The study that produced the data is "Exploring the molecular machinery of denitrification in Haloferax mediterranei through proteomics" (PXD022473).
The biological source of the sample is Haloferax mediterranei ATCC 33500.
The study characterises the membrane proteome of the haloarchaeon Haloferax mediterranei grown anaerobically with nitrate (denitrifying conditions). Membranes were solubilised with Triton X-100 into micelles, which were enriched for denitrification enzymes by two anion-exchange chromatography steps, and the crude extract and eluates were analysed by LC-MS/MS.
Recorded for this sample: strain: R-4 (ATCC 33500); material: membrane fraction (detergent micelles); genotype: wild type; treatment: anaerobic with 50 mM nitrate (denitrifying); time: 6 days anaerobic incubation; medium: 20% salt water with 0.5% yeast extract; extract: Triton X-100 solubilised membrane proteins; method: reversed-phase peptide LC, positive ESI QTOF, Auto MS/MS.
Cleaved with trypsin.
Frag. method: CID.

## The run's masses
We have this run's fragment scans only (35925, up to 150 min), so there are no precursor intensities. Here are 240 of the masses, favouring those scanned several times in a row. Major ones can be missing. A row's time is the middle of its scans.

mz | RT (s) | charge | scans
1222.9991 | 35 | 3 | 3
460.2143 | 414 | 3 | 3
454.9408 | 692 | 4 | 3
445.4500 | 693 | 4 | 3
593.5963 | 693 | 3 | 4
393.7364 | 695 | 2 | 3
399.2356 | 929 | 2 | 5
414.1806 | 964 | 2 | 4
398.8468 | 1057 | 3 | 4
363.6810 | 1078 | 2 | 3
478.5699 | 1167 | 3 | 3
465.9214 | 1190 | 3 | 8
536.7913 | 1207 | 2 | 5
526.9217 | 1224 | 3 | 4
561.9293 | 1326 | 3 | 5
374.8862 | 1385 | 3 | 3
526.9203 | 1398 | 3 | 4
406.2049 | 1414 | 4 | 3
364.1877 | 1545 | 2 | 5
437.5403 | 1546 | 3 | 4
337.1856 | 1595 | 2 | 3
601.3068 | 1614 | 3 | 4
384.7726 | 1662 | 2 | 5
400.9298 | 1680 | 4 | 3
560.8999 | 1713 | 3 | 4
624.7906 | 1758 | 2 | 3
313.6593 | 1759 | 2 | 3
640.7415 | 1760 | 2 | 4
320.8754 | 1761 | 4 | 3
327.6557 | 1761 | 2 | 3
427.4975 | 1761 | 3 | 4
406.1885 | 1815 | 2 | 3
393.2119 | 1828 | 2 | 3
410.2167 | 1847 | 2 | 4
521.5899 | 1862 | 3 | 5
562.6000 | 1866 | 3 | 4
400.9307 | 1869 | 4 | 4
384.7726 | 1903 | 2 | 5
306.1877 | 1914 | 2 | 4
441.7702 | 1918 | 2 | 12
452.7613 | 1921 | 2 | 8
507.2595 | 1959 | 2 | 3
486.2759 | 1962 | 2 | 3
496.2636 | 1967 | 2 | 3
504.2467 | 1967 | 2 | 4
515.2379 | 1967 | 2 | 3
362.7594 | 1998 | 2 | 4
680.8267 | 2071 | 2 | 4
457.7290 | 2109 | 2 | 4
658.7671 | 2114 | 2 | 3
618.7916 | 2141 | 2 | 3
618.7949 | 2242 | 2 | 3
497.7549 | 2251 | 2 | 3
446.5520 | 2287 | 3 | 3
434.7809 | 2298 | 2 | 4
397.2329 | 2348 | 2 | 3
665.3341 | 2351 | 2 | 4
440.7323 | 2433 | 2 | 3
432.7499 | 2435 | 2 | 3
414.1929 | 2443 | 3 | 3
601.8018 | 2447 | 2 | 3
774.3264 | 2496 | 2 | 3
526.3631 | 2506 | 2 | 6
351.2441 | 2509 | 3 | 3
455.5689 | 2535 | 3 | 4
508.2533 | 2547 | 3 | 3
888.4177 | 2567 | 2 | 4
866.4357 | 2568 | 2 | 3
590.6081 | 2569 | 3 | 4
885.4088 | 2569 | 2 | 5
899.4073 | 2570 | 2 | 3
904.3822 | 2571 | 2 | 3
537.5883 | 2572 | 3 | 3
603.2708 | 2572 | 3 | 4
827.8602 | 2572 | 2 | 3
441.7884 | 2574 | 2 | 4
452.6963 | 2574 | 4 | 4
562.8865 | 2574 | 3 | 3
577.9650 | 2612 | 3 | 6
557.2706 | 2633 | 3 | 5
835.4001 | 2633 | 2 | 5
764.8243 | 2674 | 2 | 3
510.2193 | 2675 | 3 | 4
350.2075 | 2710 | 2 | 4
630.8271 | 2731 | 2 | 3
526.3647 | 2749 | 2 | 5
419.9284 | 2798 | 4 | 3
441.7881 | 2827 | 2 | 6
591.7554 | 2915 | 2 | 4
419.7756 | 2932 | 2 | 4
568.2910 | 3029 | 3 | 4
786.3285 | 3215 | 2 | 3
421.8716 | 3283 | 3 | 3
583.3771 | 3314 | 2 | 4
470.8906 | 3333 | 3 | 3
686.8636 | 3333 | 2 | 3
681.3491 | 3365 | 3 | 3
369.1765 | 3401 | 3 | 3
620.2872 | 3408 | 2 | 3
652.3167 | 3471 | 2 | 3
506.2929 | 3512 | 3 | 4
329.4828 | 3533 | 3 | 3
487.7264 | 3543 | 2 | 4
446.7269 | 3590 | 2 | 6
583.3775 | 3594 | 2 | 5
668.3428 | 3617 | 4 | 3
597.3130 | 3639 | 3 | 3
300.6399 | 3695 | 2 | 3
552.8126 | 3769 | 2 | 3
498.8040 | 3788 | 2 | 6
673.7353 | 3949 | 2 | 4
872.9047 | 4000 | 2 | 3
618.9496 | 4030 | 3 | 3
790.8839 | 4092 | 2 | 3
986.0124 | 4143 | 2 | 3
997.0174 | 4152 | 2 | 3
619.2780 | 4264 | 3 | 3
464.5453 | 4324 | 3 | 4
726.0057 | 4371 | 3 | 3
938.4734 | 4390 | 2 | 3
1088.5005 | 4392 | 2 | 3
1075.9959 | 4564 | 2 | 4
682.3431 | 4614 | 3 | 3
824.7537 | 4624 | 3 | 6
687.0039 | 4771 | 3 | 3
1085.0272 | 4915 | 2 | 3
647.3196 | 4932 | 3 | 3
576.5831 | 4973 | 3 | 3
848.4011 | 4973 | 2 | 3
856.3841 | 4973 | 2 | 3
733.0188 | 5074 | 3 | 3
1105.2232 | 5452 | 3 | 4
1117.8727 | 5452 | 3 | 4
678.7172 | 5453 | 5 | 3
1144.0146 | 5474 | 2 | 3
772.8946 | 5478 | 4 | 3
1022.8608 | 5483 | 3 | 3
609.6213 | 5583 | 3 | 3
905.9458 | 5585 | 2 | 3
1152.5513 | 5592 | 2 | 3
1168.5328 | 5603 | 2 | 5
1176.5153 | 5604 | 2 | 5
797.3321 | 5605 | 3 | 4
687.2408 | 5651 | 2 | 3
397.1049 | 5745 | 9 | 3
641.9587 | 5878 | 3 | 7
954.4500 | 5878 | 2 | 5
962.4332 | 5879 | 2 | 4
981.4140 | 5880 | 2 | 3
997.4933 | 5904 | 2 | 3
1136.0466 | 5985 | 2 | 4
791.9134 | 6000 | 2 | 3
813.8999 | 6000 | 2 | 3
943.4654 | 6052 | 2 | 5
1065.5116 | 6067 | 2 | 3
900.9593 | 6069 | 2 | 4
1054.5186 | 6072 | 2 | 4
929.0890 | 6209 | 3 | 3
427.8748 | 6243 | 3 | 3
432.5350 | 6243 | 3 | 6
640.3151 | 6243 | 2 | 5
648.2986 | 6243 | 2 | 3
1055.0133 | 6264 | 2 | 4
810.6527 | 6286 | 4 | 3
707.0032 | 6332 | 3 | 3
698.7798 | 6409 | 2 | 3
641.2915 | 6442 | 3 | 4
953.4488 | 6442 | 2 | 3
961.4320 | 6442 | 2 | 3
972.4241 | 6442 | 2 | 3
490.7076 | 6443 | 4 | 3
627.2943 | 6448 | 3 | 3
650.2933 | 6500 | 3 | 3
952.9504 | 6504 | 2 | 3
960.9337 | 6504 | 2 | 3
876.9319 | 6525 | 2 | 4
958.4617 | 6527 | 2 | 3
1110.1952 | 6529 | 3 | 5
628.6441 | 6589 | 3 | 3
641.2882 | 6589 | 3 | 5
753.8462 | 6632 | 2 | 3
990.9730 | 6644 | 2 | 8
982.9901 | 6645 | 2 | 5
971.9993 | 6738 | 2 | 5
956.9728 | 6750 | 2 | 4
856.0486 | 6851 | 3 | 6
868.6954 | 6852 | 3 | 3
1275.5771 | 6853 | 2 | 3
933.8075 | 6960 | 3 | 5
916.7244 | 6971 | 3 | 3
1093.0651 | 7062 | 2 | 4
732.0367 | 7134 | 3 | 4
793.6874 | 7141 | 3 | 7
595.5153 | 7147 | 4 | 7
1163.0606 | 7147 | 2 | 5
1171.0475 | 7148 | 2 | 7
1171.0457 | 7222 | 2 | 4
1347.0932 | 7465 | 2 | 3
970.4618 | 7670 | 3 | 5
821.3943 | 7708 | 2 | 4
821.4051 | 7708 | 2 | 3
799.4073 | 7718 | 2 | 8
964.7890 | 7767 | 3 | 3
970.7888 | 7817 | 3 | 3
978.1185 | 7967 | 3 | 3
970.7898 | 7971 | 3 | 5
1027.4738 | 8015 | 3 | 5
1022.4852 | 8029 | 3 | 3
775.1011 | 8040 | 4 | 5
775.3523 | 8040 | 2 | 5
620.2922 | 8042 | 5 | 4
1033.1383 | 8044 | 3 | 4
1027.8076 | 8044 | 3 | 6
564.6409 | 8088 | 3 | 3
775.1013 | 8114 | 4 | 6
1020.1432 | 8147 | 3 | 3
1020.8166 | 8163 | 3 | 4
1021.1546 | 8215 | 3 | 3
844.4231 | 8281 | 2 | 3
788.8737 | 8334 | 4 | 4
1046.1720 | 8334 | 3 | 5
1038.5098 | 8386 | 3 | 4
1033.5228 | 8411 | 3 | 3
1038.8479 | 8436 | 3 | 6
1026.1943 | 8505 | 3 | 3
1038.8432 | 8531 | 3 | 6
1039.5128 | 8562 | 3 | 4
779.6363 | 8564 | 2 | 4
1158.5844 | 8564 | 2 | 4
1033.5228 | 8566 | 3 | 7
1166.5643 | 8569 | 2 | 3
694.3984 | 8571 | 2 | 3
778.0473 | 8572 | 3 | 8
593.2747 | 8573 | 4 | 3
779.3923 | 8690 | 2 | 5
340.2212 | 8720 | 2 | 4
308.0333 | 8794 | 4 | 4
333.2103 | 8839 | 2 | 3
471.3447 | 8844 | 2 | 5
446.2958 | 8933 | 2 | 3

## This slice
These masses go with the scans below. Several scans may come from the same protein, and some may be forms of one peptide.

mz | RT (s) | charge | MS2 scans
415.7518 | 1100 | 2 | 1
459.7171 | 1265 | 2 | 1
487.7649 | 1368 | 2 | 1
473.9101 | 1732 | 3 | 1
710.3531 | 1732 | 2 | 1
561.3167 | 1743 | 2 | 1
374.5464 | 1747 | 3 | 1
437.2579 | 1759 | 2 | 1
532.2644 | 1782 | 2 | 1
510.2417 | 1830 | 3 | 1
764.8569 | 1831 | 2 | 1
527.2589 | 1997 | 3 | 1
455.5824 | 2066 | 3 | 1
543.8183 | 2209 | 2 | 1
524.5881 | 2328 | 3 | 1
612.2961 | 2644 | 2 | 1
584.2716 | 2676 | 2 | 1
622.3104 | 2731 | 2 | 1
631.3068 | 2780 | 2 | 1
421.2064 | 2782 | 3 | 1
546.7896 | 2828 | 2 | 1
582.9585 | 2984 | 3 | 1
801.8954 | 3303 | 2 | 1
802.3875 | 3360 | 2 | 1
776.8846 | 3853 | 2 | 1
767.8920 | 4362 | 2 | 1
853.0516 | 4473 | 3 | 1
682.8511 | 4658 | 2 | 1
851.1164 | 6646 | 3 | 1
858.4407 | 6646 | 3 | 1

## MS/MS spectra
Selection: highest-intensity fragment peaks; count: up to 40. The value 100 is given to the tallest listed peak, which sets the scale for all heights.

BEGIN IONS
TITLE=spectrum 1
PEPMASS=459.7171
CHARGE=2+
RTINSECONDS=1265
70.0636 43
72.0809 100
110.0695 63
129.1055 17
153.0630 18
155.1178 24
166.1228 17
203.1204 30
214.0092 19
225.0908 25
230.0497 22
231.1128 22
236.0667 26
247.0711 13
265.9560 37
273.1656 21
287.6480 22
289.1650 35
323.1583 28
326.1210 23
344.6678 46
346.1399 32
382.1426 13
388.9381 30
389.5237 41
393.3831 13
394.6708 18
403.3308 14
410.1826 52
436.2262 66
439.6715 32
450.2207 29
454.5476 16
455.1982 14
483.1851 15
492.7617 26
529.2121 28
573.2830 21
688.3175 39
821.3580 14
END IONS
Top candidate: VMDHFGGR - near certain, 98%
Matched peaks: 72.0809 immonium V, 110.0695 immonium H, 203.1204 a2, 231.1128 b2, 289.1650 y3, 344.6678 y6++, 346.1399 b3, 410.1826 y7++, 436.2262 y4, 573.2830 y5, 688.3175 y6

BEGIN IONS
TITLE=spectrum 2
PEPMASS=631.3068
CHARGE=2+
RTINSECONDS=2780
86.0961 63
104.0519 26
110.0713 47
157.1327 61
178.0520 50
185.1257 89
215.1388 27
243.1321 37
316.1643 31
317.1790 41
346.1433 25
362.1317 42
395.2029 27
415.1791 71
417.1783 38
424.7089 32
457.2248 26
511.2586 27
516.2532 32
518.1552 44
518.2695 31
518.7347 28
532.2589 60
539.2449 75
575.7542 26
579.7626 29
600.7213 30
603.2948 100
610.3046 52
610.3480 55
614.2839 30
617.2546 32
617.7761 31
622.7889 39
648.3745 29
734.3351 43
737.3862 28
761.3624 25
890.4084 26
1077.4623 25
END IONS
Top candidate: LADDLMAHYGR - near certain, 99%
Matched peaks: 86.0961 immonium L/I, 104.0519 immonium M, 110.0713 immonium H, 157.1327 a2, 185.1257 b2, 316.1643 int. LMA, 395.2029 y3, 415.1791 b4, 532.2589 y4, 539.2449 y9++, 603.2948 y5, 622.7889 p-NH3++, 734.3351 y6, 1077.4623 y9

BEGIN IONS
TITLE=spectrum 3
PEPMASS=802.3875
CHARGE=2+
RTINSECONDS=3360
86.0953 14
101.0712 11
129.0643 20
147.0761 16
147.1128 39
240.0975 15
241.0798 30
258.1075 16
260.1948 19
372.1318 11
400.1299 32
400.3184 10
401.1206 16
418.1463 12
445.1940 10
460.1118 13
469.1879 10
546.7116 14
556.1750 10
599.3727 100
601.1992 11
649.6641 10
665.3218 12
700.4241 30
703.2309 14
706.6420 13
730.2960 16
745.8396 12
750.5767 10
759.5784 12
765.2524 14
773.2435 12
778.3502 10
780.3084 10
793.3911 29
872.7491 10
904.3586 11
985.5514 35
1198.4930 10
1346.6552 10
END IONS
Top candidate: EQC[Carbamidomethyl]SNN[Deamidated]GITPLELK - very likely, 95%
Matched peaks: 86.0953 immonium L/I, 101.0712 immonium Q, 147.1128 y1, 240.0975 b2-H2O, 241.0798 b2-NH3, 258.1075 b2, 260.1948 y2, 400.1299 b3-H2O, 418.1463 b3, 599.3727 y5, 601.1992 b5-H2O, 665.3218 y12-NH3++, 700.4241 y6, 773.2435 b7-H2O, 793.3911 p-H2O++, 904.3586 b8, 985.5514 y9, 1198.4930 b11-NH3, 1346.6552 y12

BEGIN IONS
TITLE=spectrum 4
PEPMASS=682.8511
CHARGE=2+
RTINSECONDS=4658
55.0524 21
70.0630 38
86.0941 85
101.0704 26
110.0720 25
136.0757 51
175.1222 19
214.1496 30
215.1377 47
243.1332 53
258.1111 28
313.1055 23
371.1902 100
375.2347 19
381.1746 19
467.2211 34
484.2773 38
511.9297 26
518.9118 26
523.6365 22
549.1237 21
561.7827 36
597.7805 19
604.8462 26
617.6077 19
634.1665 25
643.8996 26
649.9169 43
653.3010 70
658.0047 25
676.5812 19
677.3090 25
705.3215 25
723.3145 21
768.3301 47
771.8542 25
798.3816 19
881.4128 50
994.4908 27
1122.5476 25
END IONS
Top candidate: LEQILDWYER - near certain, 99%
Matched peaks: 86.0941 immonium L/I, 101.0704 immonium Q, 136.0757 immonium Y, 175.1222 y1, 215.1377 a2, 243.1332 b2, 371.1902 b3, 467.2211 y3, 484.2773 b4, 561.7827 y8++, 653.3010 y4, 768.3301 y5, 881.4128 y6, 994.4908 y7, 1122.5476 y8

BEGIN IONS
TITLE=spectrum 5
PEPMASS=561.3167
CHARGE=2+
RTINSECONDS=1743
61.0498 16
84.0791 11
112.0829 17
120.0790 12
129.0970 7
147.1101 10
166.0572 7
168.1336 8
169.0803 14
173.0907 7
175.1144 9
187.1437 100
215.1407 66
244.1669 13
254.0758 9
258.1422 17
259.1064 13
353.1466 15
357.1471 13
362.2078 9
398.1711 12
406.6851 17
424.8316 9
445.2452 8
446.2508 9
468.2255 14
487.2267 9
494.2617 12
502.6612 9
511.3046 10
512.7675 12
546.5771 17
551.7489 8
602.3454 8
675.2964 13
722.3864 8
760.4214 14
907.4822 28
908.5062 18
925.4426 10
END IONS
Top candidate: TIFSAETKPK - near certain, 98%
Matched peaks: 120.0790 immonium F, 147.1101 y1, 187.1437 a2, 215.1407 b2, 244.1669 y2, 362.2078 b3, 445.2452 y8-H2O++, 602.3454 y5, 760.4214 y7, 907.4822 y8

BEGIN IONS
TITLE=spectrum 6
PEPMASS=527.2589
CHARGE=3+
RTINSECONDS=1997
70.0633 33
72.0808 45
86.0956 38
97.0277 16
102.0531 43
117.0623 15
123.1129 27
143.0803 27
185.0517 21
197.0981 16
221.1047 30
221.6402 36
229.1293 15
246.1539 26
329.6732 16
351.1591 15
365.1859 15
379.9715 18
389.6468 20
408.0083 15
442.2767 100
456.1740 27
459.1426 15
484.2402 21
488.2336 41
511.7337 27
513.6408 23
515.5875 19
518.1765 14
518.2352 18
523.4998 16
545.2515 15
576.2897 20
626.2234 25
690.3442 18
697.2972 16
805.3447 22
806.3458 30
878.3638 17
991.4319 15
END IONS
Top candidate: EALDEHGAVSEPVAR - very likely, 90%
Matched peaks: 70.0633 immonium P, 72.0808 immonium V, 86.0956 immonium L/I, 102.0531 a1, 221.6402 y4++, 229.1293 y2-NH3, 246.1539 y2, 329.6732 y6++, 442.2767 y4, 484.2402 y14+++, 576.2897 y11++, 690.3442 y13++, 805.3447 b8-H2O, 991.4319 b10-H2O

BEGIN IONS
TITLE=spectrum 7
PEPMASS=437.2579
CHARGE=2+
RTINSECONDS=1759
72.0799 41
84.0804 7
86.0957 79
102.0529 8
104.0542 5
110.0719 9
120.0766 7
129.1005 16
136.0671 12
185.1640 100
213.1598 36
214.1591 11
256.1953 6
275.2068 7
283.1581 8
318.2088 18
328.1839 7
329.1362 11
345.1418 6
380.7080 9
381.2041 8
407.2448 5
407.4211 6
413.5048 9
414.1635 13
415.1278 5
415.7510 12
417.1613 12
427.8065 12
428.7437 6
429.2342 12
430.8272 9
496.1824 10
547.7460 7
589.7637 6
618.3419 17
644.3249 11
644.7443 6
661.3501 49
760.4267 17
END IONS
Top candidate: LVDDLK[Carbamyl]K - likely, 80% / LVDDLKK[Carbamyl] - long shot, 10%
Matched peaks for the leading candidate: 72.0799 immonium V, 84.0804 immonium K-NH3, 86.0957 immonium L/I, 129.1005 y1-H2O, 185.1640 a2, 213.1598 b2, 318.2088 y2, 328.1839 b3, 380.7080 y6++, 428.7437 p-NH3++, 644.3249 y5-NH3, 661.3501 y5, 760.4267 y6

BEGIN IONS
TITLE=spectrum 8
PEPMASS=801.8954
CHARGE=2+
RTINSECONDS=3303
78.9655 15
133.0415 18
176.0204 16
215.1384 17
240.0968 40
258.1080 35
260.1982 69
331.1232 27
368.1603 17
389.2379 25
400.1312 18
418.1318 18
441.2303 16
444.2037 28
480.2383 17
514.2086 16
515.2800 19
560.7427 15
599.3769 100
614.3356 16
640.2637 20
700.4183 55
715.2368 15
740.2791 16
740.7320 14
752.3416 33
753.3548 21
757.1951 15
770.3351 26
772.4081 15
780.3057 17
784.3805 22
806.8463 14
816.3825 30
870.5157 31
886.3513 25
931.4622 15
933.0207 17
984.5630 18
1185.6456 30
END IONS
Against scan 3, this peptide measures about 0.98 Da lighter. The peaks in common include scan 3's b2, y2, y5 and y6. Moved by the same mass: scan 3's y9 to 984.5630.
Top candidate: EQC[Carbamidomethyl]SNNGITPLELK - near certain, 99%
Matched peaks: 133.0415 immonium C(cam), 215.1384 int. IT, 240.0968 b2-H2O, 258.1080 b2, 260.1982 y2, 389.2379 y3, 400.1312 b3-H2O, 418.1318 b3, 441.2303 int. TPLE, 599.3769 y5, 700.4183 y6, 715.2368 b6-H2O, 870.5157 y8, 886.3513 b8-NH3, 984.5630 y9, 1185.6456 y11

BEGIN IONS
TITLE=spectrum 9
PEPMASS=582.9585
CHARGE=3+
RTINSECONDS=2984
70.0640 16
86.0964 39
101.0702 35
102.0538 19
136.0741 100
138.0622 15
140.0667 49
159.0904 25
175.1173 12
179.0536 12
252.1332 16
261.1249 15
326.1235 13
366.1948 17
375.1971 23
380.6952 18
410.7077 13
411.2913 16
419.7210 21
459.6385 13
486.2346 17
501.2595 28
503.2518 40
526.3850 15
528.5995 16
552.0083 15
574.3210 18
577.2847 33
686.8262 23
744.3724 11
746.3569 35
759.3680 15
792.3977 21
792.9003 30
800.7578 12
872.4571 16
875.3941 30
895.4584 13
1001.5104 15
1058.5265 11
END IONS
Top candidate: YPSRPSALEGWQAER - near certain, 99%
Matched peaks: 70.0640 immonium P, 86.0964 immonium L/I, 101.0702 immonium Q, 102.0538 immonium E, 136.0741 immonium Y, 159.0904 immonium W, 175.1173 y1, 252.1332 y4++, 261.1249 b2, 375.1971 y3, 486.2346 y4-NH3, 501.2595 b9++, 503.2518 y4, 528.5995 y14+++, 577.2847 p-NH3+++, 686.8262 b12++, 746.3569 y6, 759.3680 b7, 792.3977 y14++, 792.9003 y14++ M+1, 872.4571 b8, 875.3941 y7, 1001.5104 b9, 1058.5265 b10

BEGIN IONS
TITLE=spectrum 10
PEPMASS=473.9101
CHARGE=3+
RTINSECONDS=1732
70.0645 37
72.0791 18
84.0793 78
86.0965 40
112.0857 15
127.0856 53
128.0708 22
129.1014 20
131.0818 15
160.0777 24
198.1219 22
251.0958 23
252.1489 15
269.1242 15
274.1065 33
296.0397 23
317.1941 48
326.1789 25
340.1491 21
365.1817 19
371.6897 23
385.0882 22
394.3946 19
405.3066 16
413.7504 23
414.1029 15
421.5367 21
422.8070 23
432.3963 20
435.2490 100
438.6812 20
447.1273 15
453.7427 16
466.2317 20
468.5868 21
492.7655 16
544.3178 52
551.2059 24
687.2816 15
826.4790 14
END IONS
Top candidate: unidentified

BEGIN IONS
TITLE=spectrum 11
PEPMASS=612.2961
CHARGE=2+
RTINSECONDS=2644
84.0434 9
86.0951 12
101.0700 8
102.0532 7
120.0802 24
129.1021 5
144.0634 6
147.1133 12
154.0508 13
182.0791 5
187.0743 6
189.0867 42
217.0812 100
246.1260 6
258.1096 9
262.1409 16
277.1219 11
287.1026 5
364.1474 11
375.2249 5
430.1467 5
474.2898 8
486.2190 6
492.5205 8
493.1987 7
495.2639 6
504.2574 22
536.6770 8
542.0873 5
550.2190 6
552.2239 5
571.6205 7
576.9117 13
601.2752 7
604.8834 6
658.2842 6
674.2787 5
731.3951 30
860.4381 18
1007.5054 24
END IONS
Top candidate: SEFEGAEVIDK - near certain, 99%
Matched peaks: 84.0434 immonium E-H2O, 86.0951 immonium L/I, 120.0802 immonium F, 129.1021 y1-H2O, 147.1133 y1, 189.0867 a2, 217.0812 b2, 258.1096 int. EGA, 262.1409 y2, 364.1474 b3, 375.2249 y3, 474.2898 y4, 493.1987 b4, 504.2574 y9++, 550.2190 b5, 731.3951 y7, 860.4381 y8, 1007.5054 y9

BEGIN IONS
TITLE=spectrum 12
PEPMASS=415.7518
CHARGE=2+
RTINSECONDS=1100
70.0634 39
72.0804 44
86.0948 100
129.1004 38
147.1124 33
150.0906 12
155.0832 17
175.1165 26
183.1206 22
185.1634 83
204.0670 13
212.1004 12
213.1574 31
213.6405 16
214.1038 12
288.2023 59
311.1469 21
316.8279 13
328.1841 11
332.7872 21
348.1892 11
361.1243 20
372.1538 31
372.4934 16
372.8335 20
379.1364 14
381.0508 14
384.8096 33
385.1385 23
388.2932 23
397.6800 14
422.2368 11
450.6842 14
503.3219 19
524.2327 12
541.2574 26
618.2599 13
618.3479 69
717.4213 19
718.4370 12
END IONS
Top candidate: LVDDLKK - near certain, 98%
Matched peaks: 72.0804 immonium V, 86.0948 immonium L/I, 147.1124 y1, 185.1634 a2, 213.1574 b2, 328.1841 b3, 388.2932 y3, 503.3219 y4, 618.3479 y5, 717.4213 y6

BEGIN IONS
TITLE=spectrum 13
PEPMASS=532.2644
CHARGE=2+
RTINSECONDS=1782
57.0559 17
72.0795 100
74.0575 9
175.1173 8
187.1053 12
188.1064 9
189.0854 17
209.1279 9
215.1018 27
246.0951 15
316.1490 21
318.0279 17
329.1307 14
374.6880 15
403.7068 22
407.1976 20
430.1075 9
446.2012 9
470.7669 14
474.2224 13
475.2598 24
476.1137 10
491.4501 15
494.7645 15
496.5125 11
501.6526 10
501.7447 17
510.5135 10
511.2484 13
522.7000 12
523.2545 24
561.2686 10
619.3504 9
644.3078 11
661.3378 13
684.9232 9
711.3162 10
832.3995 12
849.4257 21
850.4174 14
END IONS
Top candidate: VDTSWEK[Carbamyl]R - very likely, 90%
Matched peaks: 72.0795 immonium V, 175.1173 y1, 187.1053 a2, 189.0854 int. TS, 215.1018 b2, 316.1490 b3, 374.6880 y5++, 475.2598 y3, 523.2545 p-H2O++, 644.3078 y4-NH3, 661.3378 y4

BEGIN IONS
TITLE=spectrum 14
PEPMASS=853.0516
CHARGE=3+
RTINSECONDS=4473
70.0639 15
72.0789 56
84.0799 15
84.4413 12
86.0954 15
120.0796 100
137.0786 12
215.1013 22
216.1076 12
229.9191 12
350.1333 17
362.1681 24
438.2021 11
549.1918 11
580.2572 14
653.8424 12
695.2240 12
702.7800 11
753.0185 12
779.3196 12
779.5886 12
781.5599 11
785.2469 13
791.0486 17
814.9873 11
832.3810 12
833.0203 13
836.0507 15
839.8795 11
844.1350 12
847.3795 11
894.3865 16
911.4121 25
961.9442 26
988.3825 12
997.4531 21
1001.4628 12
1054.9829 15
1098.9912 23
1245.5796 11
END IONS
Top candidate: VDFSDATFDTNVSYQHFSSAYR - very likely, 90%
Matched peaks: 72.0789 immonium V, 120.0796 immonium F, 215.1013 b2, 350.1333 int. DFS, 362.1681 b3, 847.3795 p-NH3+++, 911.4121 y15++, 961.9442 y16++, 997.4531 y17++, 1054.9829 y18++, 1245.5796 y10

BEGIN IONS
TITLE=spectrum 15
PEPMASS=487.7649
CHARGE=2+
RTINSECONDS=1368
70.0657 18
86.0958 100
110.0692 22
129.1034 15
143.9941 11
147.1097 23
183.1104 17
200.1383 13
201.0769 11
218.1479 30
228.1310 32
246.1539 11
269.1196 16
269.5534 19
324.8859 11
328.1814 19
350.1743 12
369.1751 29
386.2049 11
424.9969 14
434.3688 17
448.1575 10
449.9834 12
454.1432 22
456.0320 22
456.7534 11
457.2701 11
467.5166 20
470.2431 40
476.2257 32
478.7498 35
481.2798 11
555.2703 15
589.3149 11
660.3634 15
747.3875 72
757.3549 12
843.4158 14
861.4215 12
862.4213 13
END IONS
Top candidate: LNSAIEEAK - near certain, 99%
Matched peaks: 86.0958 immonium L/I, 147.1097 y1, 200.1383 a2, 218.1479 y2, 228.1310 b2, 369.1751 b4-NH3, 386.2049 b4, 476.2257 y4, 478.7498 p-H2O++, 481.2798 b5-H2O, 589.3149 y5, 660.3634 y6, 747.3875 y7, 757.3549 b7, 843.4158 y8-H2O, 861.4215 y8, 862.4213 y8 M+1

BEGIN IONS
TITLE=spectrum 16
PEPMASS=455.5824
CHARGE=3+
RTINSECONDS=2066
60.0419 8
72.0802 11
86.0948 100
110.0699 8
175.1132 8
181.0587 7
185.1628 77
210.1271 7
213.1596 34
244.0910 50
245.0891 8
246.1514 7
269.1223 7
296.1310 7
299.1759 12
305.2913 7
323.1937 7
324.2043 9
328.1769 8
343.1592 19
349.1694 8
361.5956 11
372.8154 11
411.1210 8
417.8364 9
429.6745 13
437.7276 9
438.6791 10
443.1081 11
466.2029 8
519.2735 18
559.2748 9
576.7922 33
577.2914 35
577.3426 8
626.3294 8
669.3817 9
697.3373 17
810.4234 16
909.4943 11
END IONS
Top candidate: LVDQVIGQEHAR - near certain, 99%
Matched peaks: 72.0802 immonium V, 86.0948 immonium L/I, 110.0699 immonium H, 185.1628 a2, 213.1596 b2, 244.0910 int. DQ, 246.1514 y2, 343.1592 int. VDQ, 349.1694 y6++, 466.2029 int. QEHA, 519.2735 y9++, 576.7922 y10++, 577.2914 y10++ M+1, 626.3294 y11++, 697.3373 y6, 810.4234 y7, 909.4943 y8

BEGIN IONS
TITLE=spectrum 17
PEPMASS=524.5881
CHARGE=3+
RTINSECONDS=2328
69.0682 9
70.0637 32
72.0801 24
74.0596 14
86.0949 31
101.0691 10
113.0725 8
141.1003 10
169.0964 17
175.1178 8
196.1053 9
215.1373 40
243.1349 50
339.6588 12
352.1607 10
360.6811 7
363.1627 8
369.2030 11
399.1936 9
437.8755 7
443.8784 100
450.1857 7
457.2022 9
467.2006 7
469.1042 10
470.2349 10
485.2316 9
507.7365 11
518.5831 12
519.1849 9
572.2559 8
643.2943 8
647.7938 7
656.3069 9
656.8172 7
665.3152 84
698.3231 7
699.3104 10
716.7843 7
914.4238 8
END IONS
Top candidate: IEPAFTNTDVDHGR - very likely, 90%
Matched peaks: 70.0637 immonium P, 72.0801 immonium V, 74.0596 immonium T, 86.0949 immonium L/I, 169.0964 int. PA, 175.1178 y1, 215.1373 a2, 243.1349 b2, 352.1607 int. VDH, 369.2030 y3, 443.8784 y12+++, 457.2022 y8++, 467.2006 y4-NH3, 507.7365 y9++, 518.5831 p-H2O+++, 572.2559 y10-H2O++, 656.3069 y12-H2O++, 665.3152 y12++, 698.3231 y6, 699.3104 b13++

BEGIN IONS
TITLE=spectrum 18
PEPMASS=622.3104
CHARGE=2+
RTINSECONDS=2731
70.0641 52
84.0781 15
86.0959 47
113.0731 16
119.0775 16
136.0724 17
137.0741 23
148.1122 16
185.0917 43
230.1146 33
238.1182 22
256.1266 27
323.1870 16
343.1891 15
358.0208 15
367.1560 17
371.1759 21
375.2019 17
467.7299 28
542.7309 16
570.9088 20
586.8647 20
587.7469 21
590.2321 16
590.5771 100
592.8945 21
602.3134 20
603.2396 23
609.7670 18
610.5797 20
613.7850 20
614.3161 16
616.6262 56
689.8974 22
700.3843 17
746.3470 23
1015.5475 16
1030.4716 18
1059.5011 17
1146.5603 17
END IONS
Relative to scan 9, this peptide measures about 503.25 Da lighter. Shared peaks include scan 9's y3 and y6. Moved by the same mass: scan 9's b7 to 256.1266 (b3 here).
Top candidate: PSALEGWQAER - near certain, 98%
Matched peaks: 70.0641 immonium P, 86.0959 immonium L/I, 185.0917 b2, 238.1182 b3-H2O, 256.1266 b3, 375.2019 y3, 613.7850 p-NH3++, 746.3470 y6, 1059.5011 y9, 1146.5603 y10

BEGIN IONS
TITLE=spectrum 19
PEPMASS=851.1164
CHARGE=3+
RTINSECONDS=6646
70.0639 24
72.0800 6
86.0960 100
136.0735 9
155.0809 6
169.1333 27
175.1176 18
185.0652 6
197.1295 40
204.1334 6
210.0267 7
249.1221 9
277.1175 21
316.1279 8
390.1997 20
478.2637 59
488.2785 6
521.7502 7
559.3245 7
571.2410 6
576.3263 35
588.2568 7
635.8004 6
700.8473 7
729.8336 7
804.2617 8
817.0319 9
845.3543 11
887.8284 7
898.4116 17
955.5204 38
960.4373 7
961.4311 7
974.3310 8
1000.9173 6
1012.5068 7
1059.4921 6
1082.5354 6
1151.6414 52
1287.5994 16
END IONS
Top candidate: FEIPQEDTVLDIPVPGELAVVDR - very likely, 90%
Matched peaks: 70.0639 immonium P, 72.0800 immonium V, 86.0960 immonium L/I, 155.0809 int. PG, 169.1333 int. PV-CO, 175.1176 y1, 197.1295 int. PV, 249.1221 a2, 277.1175 b2, 390.1997 b3, 478.2637 y9++, 488.2785 y4, 559.3245 y5, 576.3263 y11++, 955.5204 y9, 960.4373 b8, 1059.4921 b9, 1151.6414 y11, 1287.5994 b11

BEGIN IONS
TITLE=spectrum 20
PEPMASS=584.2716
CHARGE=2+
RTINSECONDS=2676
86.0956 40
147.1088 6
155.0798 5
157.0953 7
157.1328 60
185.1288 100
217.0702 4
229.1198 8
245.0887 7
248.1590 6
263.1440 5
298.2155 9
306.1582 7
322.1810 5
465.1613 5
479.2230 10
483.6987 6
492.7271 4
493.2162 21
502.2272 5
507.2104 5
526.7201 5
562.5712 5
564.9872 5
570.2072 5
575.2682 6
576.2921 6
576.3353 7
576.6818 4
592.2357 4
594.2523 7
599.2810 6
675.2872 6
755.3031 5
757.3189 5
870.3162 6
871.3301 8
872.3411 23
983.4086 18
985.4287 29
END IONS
Top candidate: no confident match

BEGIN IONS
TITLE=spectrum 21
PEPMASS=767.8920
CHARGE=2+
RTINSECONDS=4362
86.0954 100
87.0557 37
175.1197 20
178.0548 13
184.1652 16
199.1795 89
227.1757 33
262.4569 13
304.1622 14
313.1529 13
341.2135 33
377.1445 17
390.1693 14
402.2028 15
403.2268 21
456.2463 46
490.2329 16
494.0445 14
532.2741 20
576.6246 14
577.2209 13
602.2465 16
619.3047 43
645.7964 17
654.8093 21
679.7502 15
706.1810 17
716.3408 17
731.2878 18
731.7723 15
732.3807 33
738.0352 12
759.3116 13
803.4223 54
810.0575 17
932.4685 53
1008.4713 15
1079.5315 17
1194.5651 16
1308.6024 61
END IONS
Top candidate: LINDFEAISEVER - near certain, 99%
Matched peaks: 86.0954 immonium L/I, 87.0557 immonium N, 175.1197 y1, 199.1795 a2, 227.1757 b2, 304.1622 y2, 341.2135 b3, 377.1445 int. NDF, 403.2268 y3, 456.2463 b4, 490.2329 int. INDF, 532.2741 y4, 619.3047 y5, 645.7964 y11-H2O++, 654.8093 y11++, 732.3807 y6, 803.4223 y7, 932.4685 y8, 1079.5315 y9, 1194.5651 y10, 1308.6024 y11

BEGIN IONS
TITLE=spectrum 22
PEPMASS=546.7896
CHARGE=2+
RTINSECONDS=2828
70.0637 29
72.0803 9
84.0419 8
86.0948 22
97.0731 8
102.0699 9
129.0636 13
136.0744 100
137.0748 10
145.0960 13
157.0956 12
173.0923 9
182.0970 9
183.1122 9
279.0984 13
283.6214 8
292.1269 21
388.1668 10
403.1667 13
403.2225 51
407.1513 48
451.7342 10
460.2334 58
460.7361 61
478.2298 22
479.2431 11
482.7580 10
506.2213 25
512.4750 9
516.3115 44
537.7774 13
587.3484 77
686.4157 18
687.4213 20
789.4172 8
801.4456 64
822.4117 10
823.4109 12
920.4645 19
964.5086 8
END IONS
Top candidate: AGYDVAIVER - near certain, 99%
Matched peaks: 72.0803 immonium V, 86.0948 immonium L/I, 129.0636 b2, 136.0744 immonium Y, 279.0984 int. YD, 292.1269 b3, 403.2225 y3, 407.1513 b4, 478.2298 a5, 482.7580 y8++, 506.2213 b5, 516.3115 y4, 537.7774 p-H2O++, 587.3484 y5, 686.4157 y6, 789.4172 b8, 801.4456 y7, 964.5086 y8

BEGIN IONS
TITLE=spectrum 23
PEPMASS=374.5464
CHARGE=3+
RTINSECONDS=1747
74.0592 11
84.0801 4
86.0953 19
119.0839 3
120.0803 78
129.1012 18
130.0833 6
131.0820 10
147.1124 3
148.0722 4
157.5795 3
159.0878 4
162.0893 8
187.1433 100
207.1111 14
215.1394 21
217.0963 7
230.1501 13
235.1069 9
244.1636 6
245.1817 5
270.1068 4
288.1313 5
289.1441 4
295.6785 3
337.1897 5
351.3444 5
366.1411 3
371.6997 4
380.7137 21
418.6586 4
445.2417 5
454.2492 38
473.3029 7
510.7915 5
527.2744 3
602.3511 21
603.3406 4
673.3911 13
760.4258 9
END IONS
Same neutral mass as scan 5, at another charge and at about the same time. The peaks in common include scan 5's b2, y1, y2, y5 and y7.
Top candidate: TIFSAETKPK - near certain, 99%
Matched peaks: 74.0592 y1++, 84.0801 immonium K-NH3, 86.0953 immonium L/I, 120.0803 immonium F, 129.1012 y1-H2O, 147.1124 y1, 187.1433 a2, 207.1111 int. FS-CO, 215.1394 b2, 217.0963 int. FS-H2O, 230.1501 int. TK, 235.1069 int. FS, 244.1636 y2, 380.7137 y7++, 445.2417 y8-H2O++, 454.2492 y8++, 473.3029 y4, 510.7915 y9++, 602.3511 y5, 673.3911 y6, 760.4258 y7

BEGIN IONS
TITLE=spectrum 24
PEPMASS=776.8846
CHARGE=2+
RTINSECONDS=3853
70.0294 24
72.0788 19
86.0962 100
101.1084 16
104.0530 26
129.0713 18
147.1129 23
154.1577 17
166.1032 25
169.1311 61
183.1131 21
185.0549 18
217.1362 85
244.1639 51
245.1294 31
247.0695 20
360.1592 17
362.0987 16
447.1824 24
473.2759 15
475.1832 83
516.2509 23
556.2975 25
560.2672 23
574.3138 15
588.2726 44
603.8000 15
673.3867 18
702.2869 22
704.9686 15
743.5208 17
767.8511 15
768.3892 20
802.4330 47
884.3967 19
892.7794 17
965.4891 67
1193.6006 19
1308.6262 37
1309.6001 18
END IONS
Top candidate: IMDDIYEVTGATPK - near certain, 99%
Matched peaks: 72.0788 immonium V, 86.0962 immonium L/I, 101.1084 immonium K, 104.0530 immonium M, 147.1129 y1, 217.1362 a2, 244.1639 y2, 245.1294 b2, 360.1592 b3, 362.0987 int. MDD, 473.2759 y5, 475.1832 b4, 574.3138 y6, 588.2726 b5, 673.3867 y7, 802.4330 y8, 965.4891 y9, 1193.6006 y11, 1308.6262 y12, 1309.6001 b12

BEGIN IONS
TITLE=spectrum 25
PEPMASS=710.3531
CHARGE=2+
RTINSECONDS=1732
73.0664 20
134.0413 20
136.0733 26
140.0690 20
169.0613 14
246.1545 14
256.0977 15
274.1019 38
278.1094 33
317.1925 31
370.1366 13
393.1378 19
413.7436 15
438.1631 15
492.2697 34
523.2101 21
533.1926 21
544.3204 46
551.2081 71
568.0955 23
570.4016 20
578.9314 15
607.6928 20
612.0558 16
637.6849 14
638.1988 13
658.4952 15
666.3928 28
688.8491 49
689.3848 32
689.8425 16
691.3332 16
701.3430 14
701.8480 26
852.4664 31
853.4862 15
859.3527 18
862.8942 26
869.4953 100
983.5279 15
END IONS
Top candidate: ASDYNPGK[Carbamyl]AGVAAR - toss-up, 40%
Matched peaks: 136.0733 immonium Y, 246.1545 y2, 274.1019 b3, 317.1925 y3, 393.1378 int. DYN, 492.2697 y10++, 523.2101 a5, 533.1926 b5-H2O, 544.3204 y6, 551.2081 b5, 701.3430 p-H2O++, 852.4664 y9-NH3, 859.3527 b8-NH3, 869.4953 y9, 983.5279 y10

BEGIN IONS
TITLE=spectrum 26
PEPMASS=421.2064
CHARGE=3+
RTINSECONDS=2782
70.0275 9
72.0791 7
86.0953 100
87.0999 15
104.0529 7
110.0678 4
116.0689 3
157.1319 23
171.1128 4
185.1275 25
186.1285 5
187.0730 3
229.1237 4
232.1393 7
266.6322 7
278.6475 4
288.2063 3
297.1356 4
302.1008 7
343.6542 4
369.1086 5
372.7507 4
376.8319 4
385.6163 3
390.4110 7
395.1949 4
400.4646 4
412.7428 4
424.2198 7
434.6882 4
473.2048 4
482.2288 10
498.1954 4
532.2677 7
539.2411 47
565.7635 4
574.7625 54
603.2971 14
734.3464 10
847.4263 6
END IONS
The same neutral mass as scan 2, at another charge and at about the same time. The peaks in common include that scan's b2, y4, y5, y6 and y9++.
Top candidate: LADDLMAHYGR - near certain, 99%
Matched peaks: 86.0953 immonium L/I, 87.0999 immonium L/I M+1, 104.0529 immonium M, 157.1319 a2, 185.1275 b2, 186.1285 b2 M+1, 187.0730 int. AD, 232.1393 y2, 266.6322 y4++, 302.1008 int. ADD, 424.2198 y7++, 532.2677 y4, 539.2411 y9++, 565.7635 y10-H2O++, 574.7625 y10++, 603.2971 y5, 734.3464 y6, 847.4263 y7

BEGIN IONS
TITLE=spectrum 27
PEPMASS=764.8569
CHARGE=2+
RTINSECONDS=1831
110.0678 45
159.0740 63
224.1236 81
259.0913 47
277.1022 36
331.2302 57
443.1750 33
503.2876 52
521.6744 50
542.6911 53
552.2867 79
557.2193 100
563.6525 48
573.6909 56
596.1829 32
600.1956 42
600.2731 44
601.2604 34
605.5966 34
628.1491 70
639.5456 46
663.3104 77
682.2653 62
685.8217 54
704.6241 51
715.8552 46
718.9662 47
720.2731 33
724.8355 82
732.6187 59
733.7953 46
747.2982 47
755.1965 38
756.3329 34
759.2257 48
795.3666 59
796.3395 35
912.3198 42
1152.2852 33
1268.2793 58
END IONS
Top candidate: SAEEAGHIAC[Carbamidomethyl]GDALK - very likely, 90%
Matched peaks: 159.0740 b2, 331.2302 y3, 503.2876 y5, 663.3104 y6, 685.8217 y13++, 756.3329 p-NH3++, 795.3666 b8

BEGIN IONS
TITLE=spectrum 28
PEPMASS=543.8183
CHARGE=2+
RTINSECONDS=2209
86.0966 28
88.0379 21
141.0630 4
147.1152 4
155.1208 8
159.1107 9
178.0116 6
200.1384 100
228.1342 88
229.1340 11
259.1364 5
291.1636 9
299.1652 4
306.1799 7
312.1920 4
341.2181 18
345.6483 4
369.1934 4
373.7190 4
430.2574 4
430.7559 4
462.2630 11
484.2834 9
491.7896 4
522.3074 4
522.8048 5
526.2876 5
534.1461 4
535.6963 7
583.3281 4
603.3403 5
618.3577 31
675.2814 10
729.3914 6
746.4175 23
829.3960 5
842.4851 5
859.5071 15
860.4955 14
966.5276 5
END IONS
Top candidate: NIIQGVK[Carbamyl]GSK - very likely, 85%
Matched peaks: 86.0966 immonium L/I, 147.1152 y1, 200.1384 a2, 228.1342 b2, 291.1636 y3, 341.2181 b3, 430.2574 y8++, 430.7559 y8++ M+1, 462.2630 y4, 618.3577 y6, 729.3914 y7-NH3, 746.4175 y7, 842.4851 y8-NH3, 859.5071 y8

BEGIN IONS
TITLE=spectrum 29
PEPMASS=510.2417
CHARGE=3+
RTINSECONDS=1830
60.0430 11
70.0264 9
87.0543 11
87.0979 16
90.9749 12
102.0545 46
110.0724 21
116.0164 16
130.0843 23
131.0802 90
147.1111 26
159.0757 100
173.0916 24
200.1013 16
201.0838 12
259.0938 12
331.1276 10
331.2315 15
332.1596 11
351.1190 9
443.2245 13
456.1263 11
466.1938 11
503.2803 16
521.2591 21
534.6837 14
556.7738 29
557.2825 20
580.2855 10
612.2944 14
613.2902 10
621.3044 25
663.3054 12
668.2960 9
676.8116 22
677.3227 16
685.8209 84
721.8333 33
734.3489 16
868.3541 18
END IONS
Same neutral mass as scan 27, in a different charge state and at about the same time. The peaks in common include scan 27's b2, y3, y5, y6 and y13++.
Top candidate: SAEEAGHIAC[Carbamidomethyl]GDALK - near certain, 99%
Matched peaks: 60.0430 immonium S, 102.0545 immonium E, 110.0724 immonium H, 130.0843 y1-NH3, 131.0802 a2, 147.1111 y1, 159.0757 b2, 259.0938 int. EE, 331.2315 y3, 332.1596 y6++, 503.2803 y5, 521.2591 y10++, 556.7738 y11++, 612.2944 y12-H2O++, 621.3044 y12++, 663.3054 y6, 676.8116 y13-H2O++, 685.8209 y13++, 734.3489 y7

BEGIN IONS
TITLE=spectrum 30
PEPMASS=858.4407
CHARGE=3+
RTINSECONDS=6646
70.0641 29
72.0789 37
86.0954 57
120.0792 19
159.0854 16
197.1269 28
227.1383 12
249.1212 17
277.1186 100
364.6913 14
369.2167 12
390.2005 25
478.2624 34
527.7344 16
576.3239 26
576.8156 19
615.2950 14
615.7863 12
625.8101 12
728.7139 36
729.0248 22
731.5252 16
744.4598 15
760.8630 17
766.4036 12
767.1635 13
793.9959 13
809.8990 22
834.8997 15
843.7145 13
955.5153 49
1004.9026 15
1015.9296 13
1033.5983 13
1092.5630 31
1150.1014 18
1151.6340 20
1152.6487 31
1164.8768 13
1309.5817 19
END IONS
Top candidate: FEIPQEDTVLDIPVPGELAVVDR with a sodium ion in place of a proton (+21.982 Da) (unlocalised) - toss-up, 40%
Matched peaks: 70.0641 immonium P, 72.0789 immonium V, 86.0954 immonium L/I, 120.0792 immonium F, 197.1269 int. PV, 249.1212 a2, 277.1186 b2, 390.2005 b3, 478.2624 y9++, 576.3239 y11++, 766.4036 y21+++, 955.5153 y9, 1092.5630 y20++, 1151.6340 y11, 1309.5817 b11

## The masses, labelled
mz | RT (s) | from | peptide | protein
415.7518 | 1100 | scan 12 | LVDDLKK | fixC
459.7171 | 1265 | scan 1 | VMDHFGGR | fixC
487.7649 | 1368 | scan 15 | LNSAIEEAK | pstS2
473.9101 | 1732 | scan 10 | not assigned | -
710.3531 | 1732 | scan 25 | ASDYNPGK[Carbamyl]AGVAAR (only a guess) | Uncharacterized protein (I3R303), if the peptide is right
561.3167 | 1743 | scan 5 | TIFSAETKPK | pstS2
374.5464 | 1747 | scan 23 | TIFSAETKPK | pstS2
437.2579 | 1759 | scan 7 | LVDDLK[Carbamyl]K (site uncertain) | fixC
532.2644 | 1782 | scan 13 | VDTSWEK[Carbamyl]R | Uncharacterized protein (I3R303)
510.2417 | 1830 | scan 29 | SAEEAGHIAC[Carbamidomethyl]GDALK | fixC
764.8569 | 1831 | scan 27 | SAEEAGHIAC[Carbamidomethyl]GDALK | fixC
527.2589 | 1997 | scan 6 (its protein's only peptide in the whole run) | EALDEHGAVSEPVAR | cinA (rests on one peptide)
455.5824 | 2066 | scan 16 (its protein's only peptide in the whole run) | LVDQVIGQEHAR | lonB (rests on one peptide)
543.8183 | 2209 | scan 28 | NIIQGVK[Carbamyl]GSK | pstS2
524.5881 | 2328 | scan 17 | IEPAFTNTDVDHGR | fixC
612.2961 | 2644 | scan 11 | SEFEGAEVIDK | fixC
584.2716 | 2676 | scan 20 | not assigned | -
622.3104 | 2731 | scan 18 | PSALEGWQAER | fixC
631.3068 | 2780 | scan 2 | LADDLMAHYGR | fixC
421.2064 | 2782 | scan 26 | LADDLMAHYGR | fixC
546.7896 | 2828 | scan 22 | AGYDVAIVER | fixC
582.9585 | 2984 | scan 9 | YPSRPSALEGWQAER | fixC
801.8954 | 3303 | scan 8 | EQC[Carbamidomethyl]SNNGITPLELK | pstS2
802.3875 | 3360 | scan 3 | EQC[Carbamidomethyl]SNN[Deamidated]GITPLELK | pstS2
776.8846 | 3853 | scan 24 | IMDDIYEVTGATPK | fixC
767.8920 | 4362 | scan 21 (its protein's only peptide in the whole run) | LINDFEAISEVER | lrp (rests on one peptide)
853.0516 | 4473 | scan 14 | VDFSDATFDTNVSYQHFSSAYR | fixC
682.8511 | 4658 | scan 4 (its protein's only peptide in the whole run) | LEQILDWYER | yuxL (rests on one peptide)
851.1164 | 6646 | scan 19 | FEIPQEDTVLDIPVPGELAVVDR | fixC
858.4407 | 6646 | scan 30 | FEIPQEDTVLDIPVPGELAVVDR with a sodium ion in place of a proton (+21.982 Da) (unlocalised) (only a guess) | fixC, if the peptide is right

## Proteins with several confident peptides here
- Scans 1, 2, 7, 9, 11, 12, 14, 17, 18, 19, 22, 24, 26, 27 and 29: 12 peptides of Electron transfer flavoprotein (fixC, I3R4M1). These scans cover residues 27-36, 38-52, 66-102, 170-191, 243-249, 255-265, 337-344, 414-439 and 442-455 of its 456 residues. Scan 30 may belong here too.
- Scans 3, 5, 8, 15, 23 and 28: 4 peptides of Phosphate ABC transporter periplasmic substrate-binding protein (pstS2, I3R759). These scans cover residues 123-136, 164-173, 226-235 and 336-344 of its 344 residues.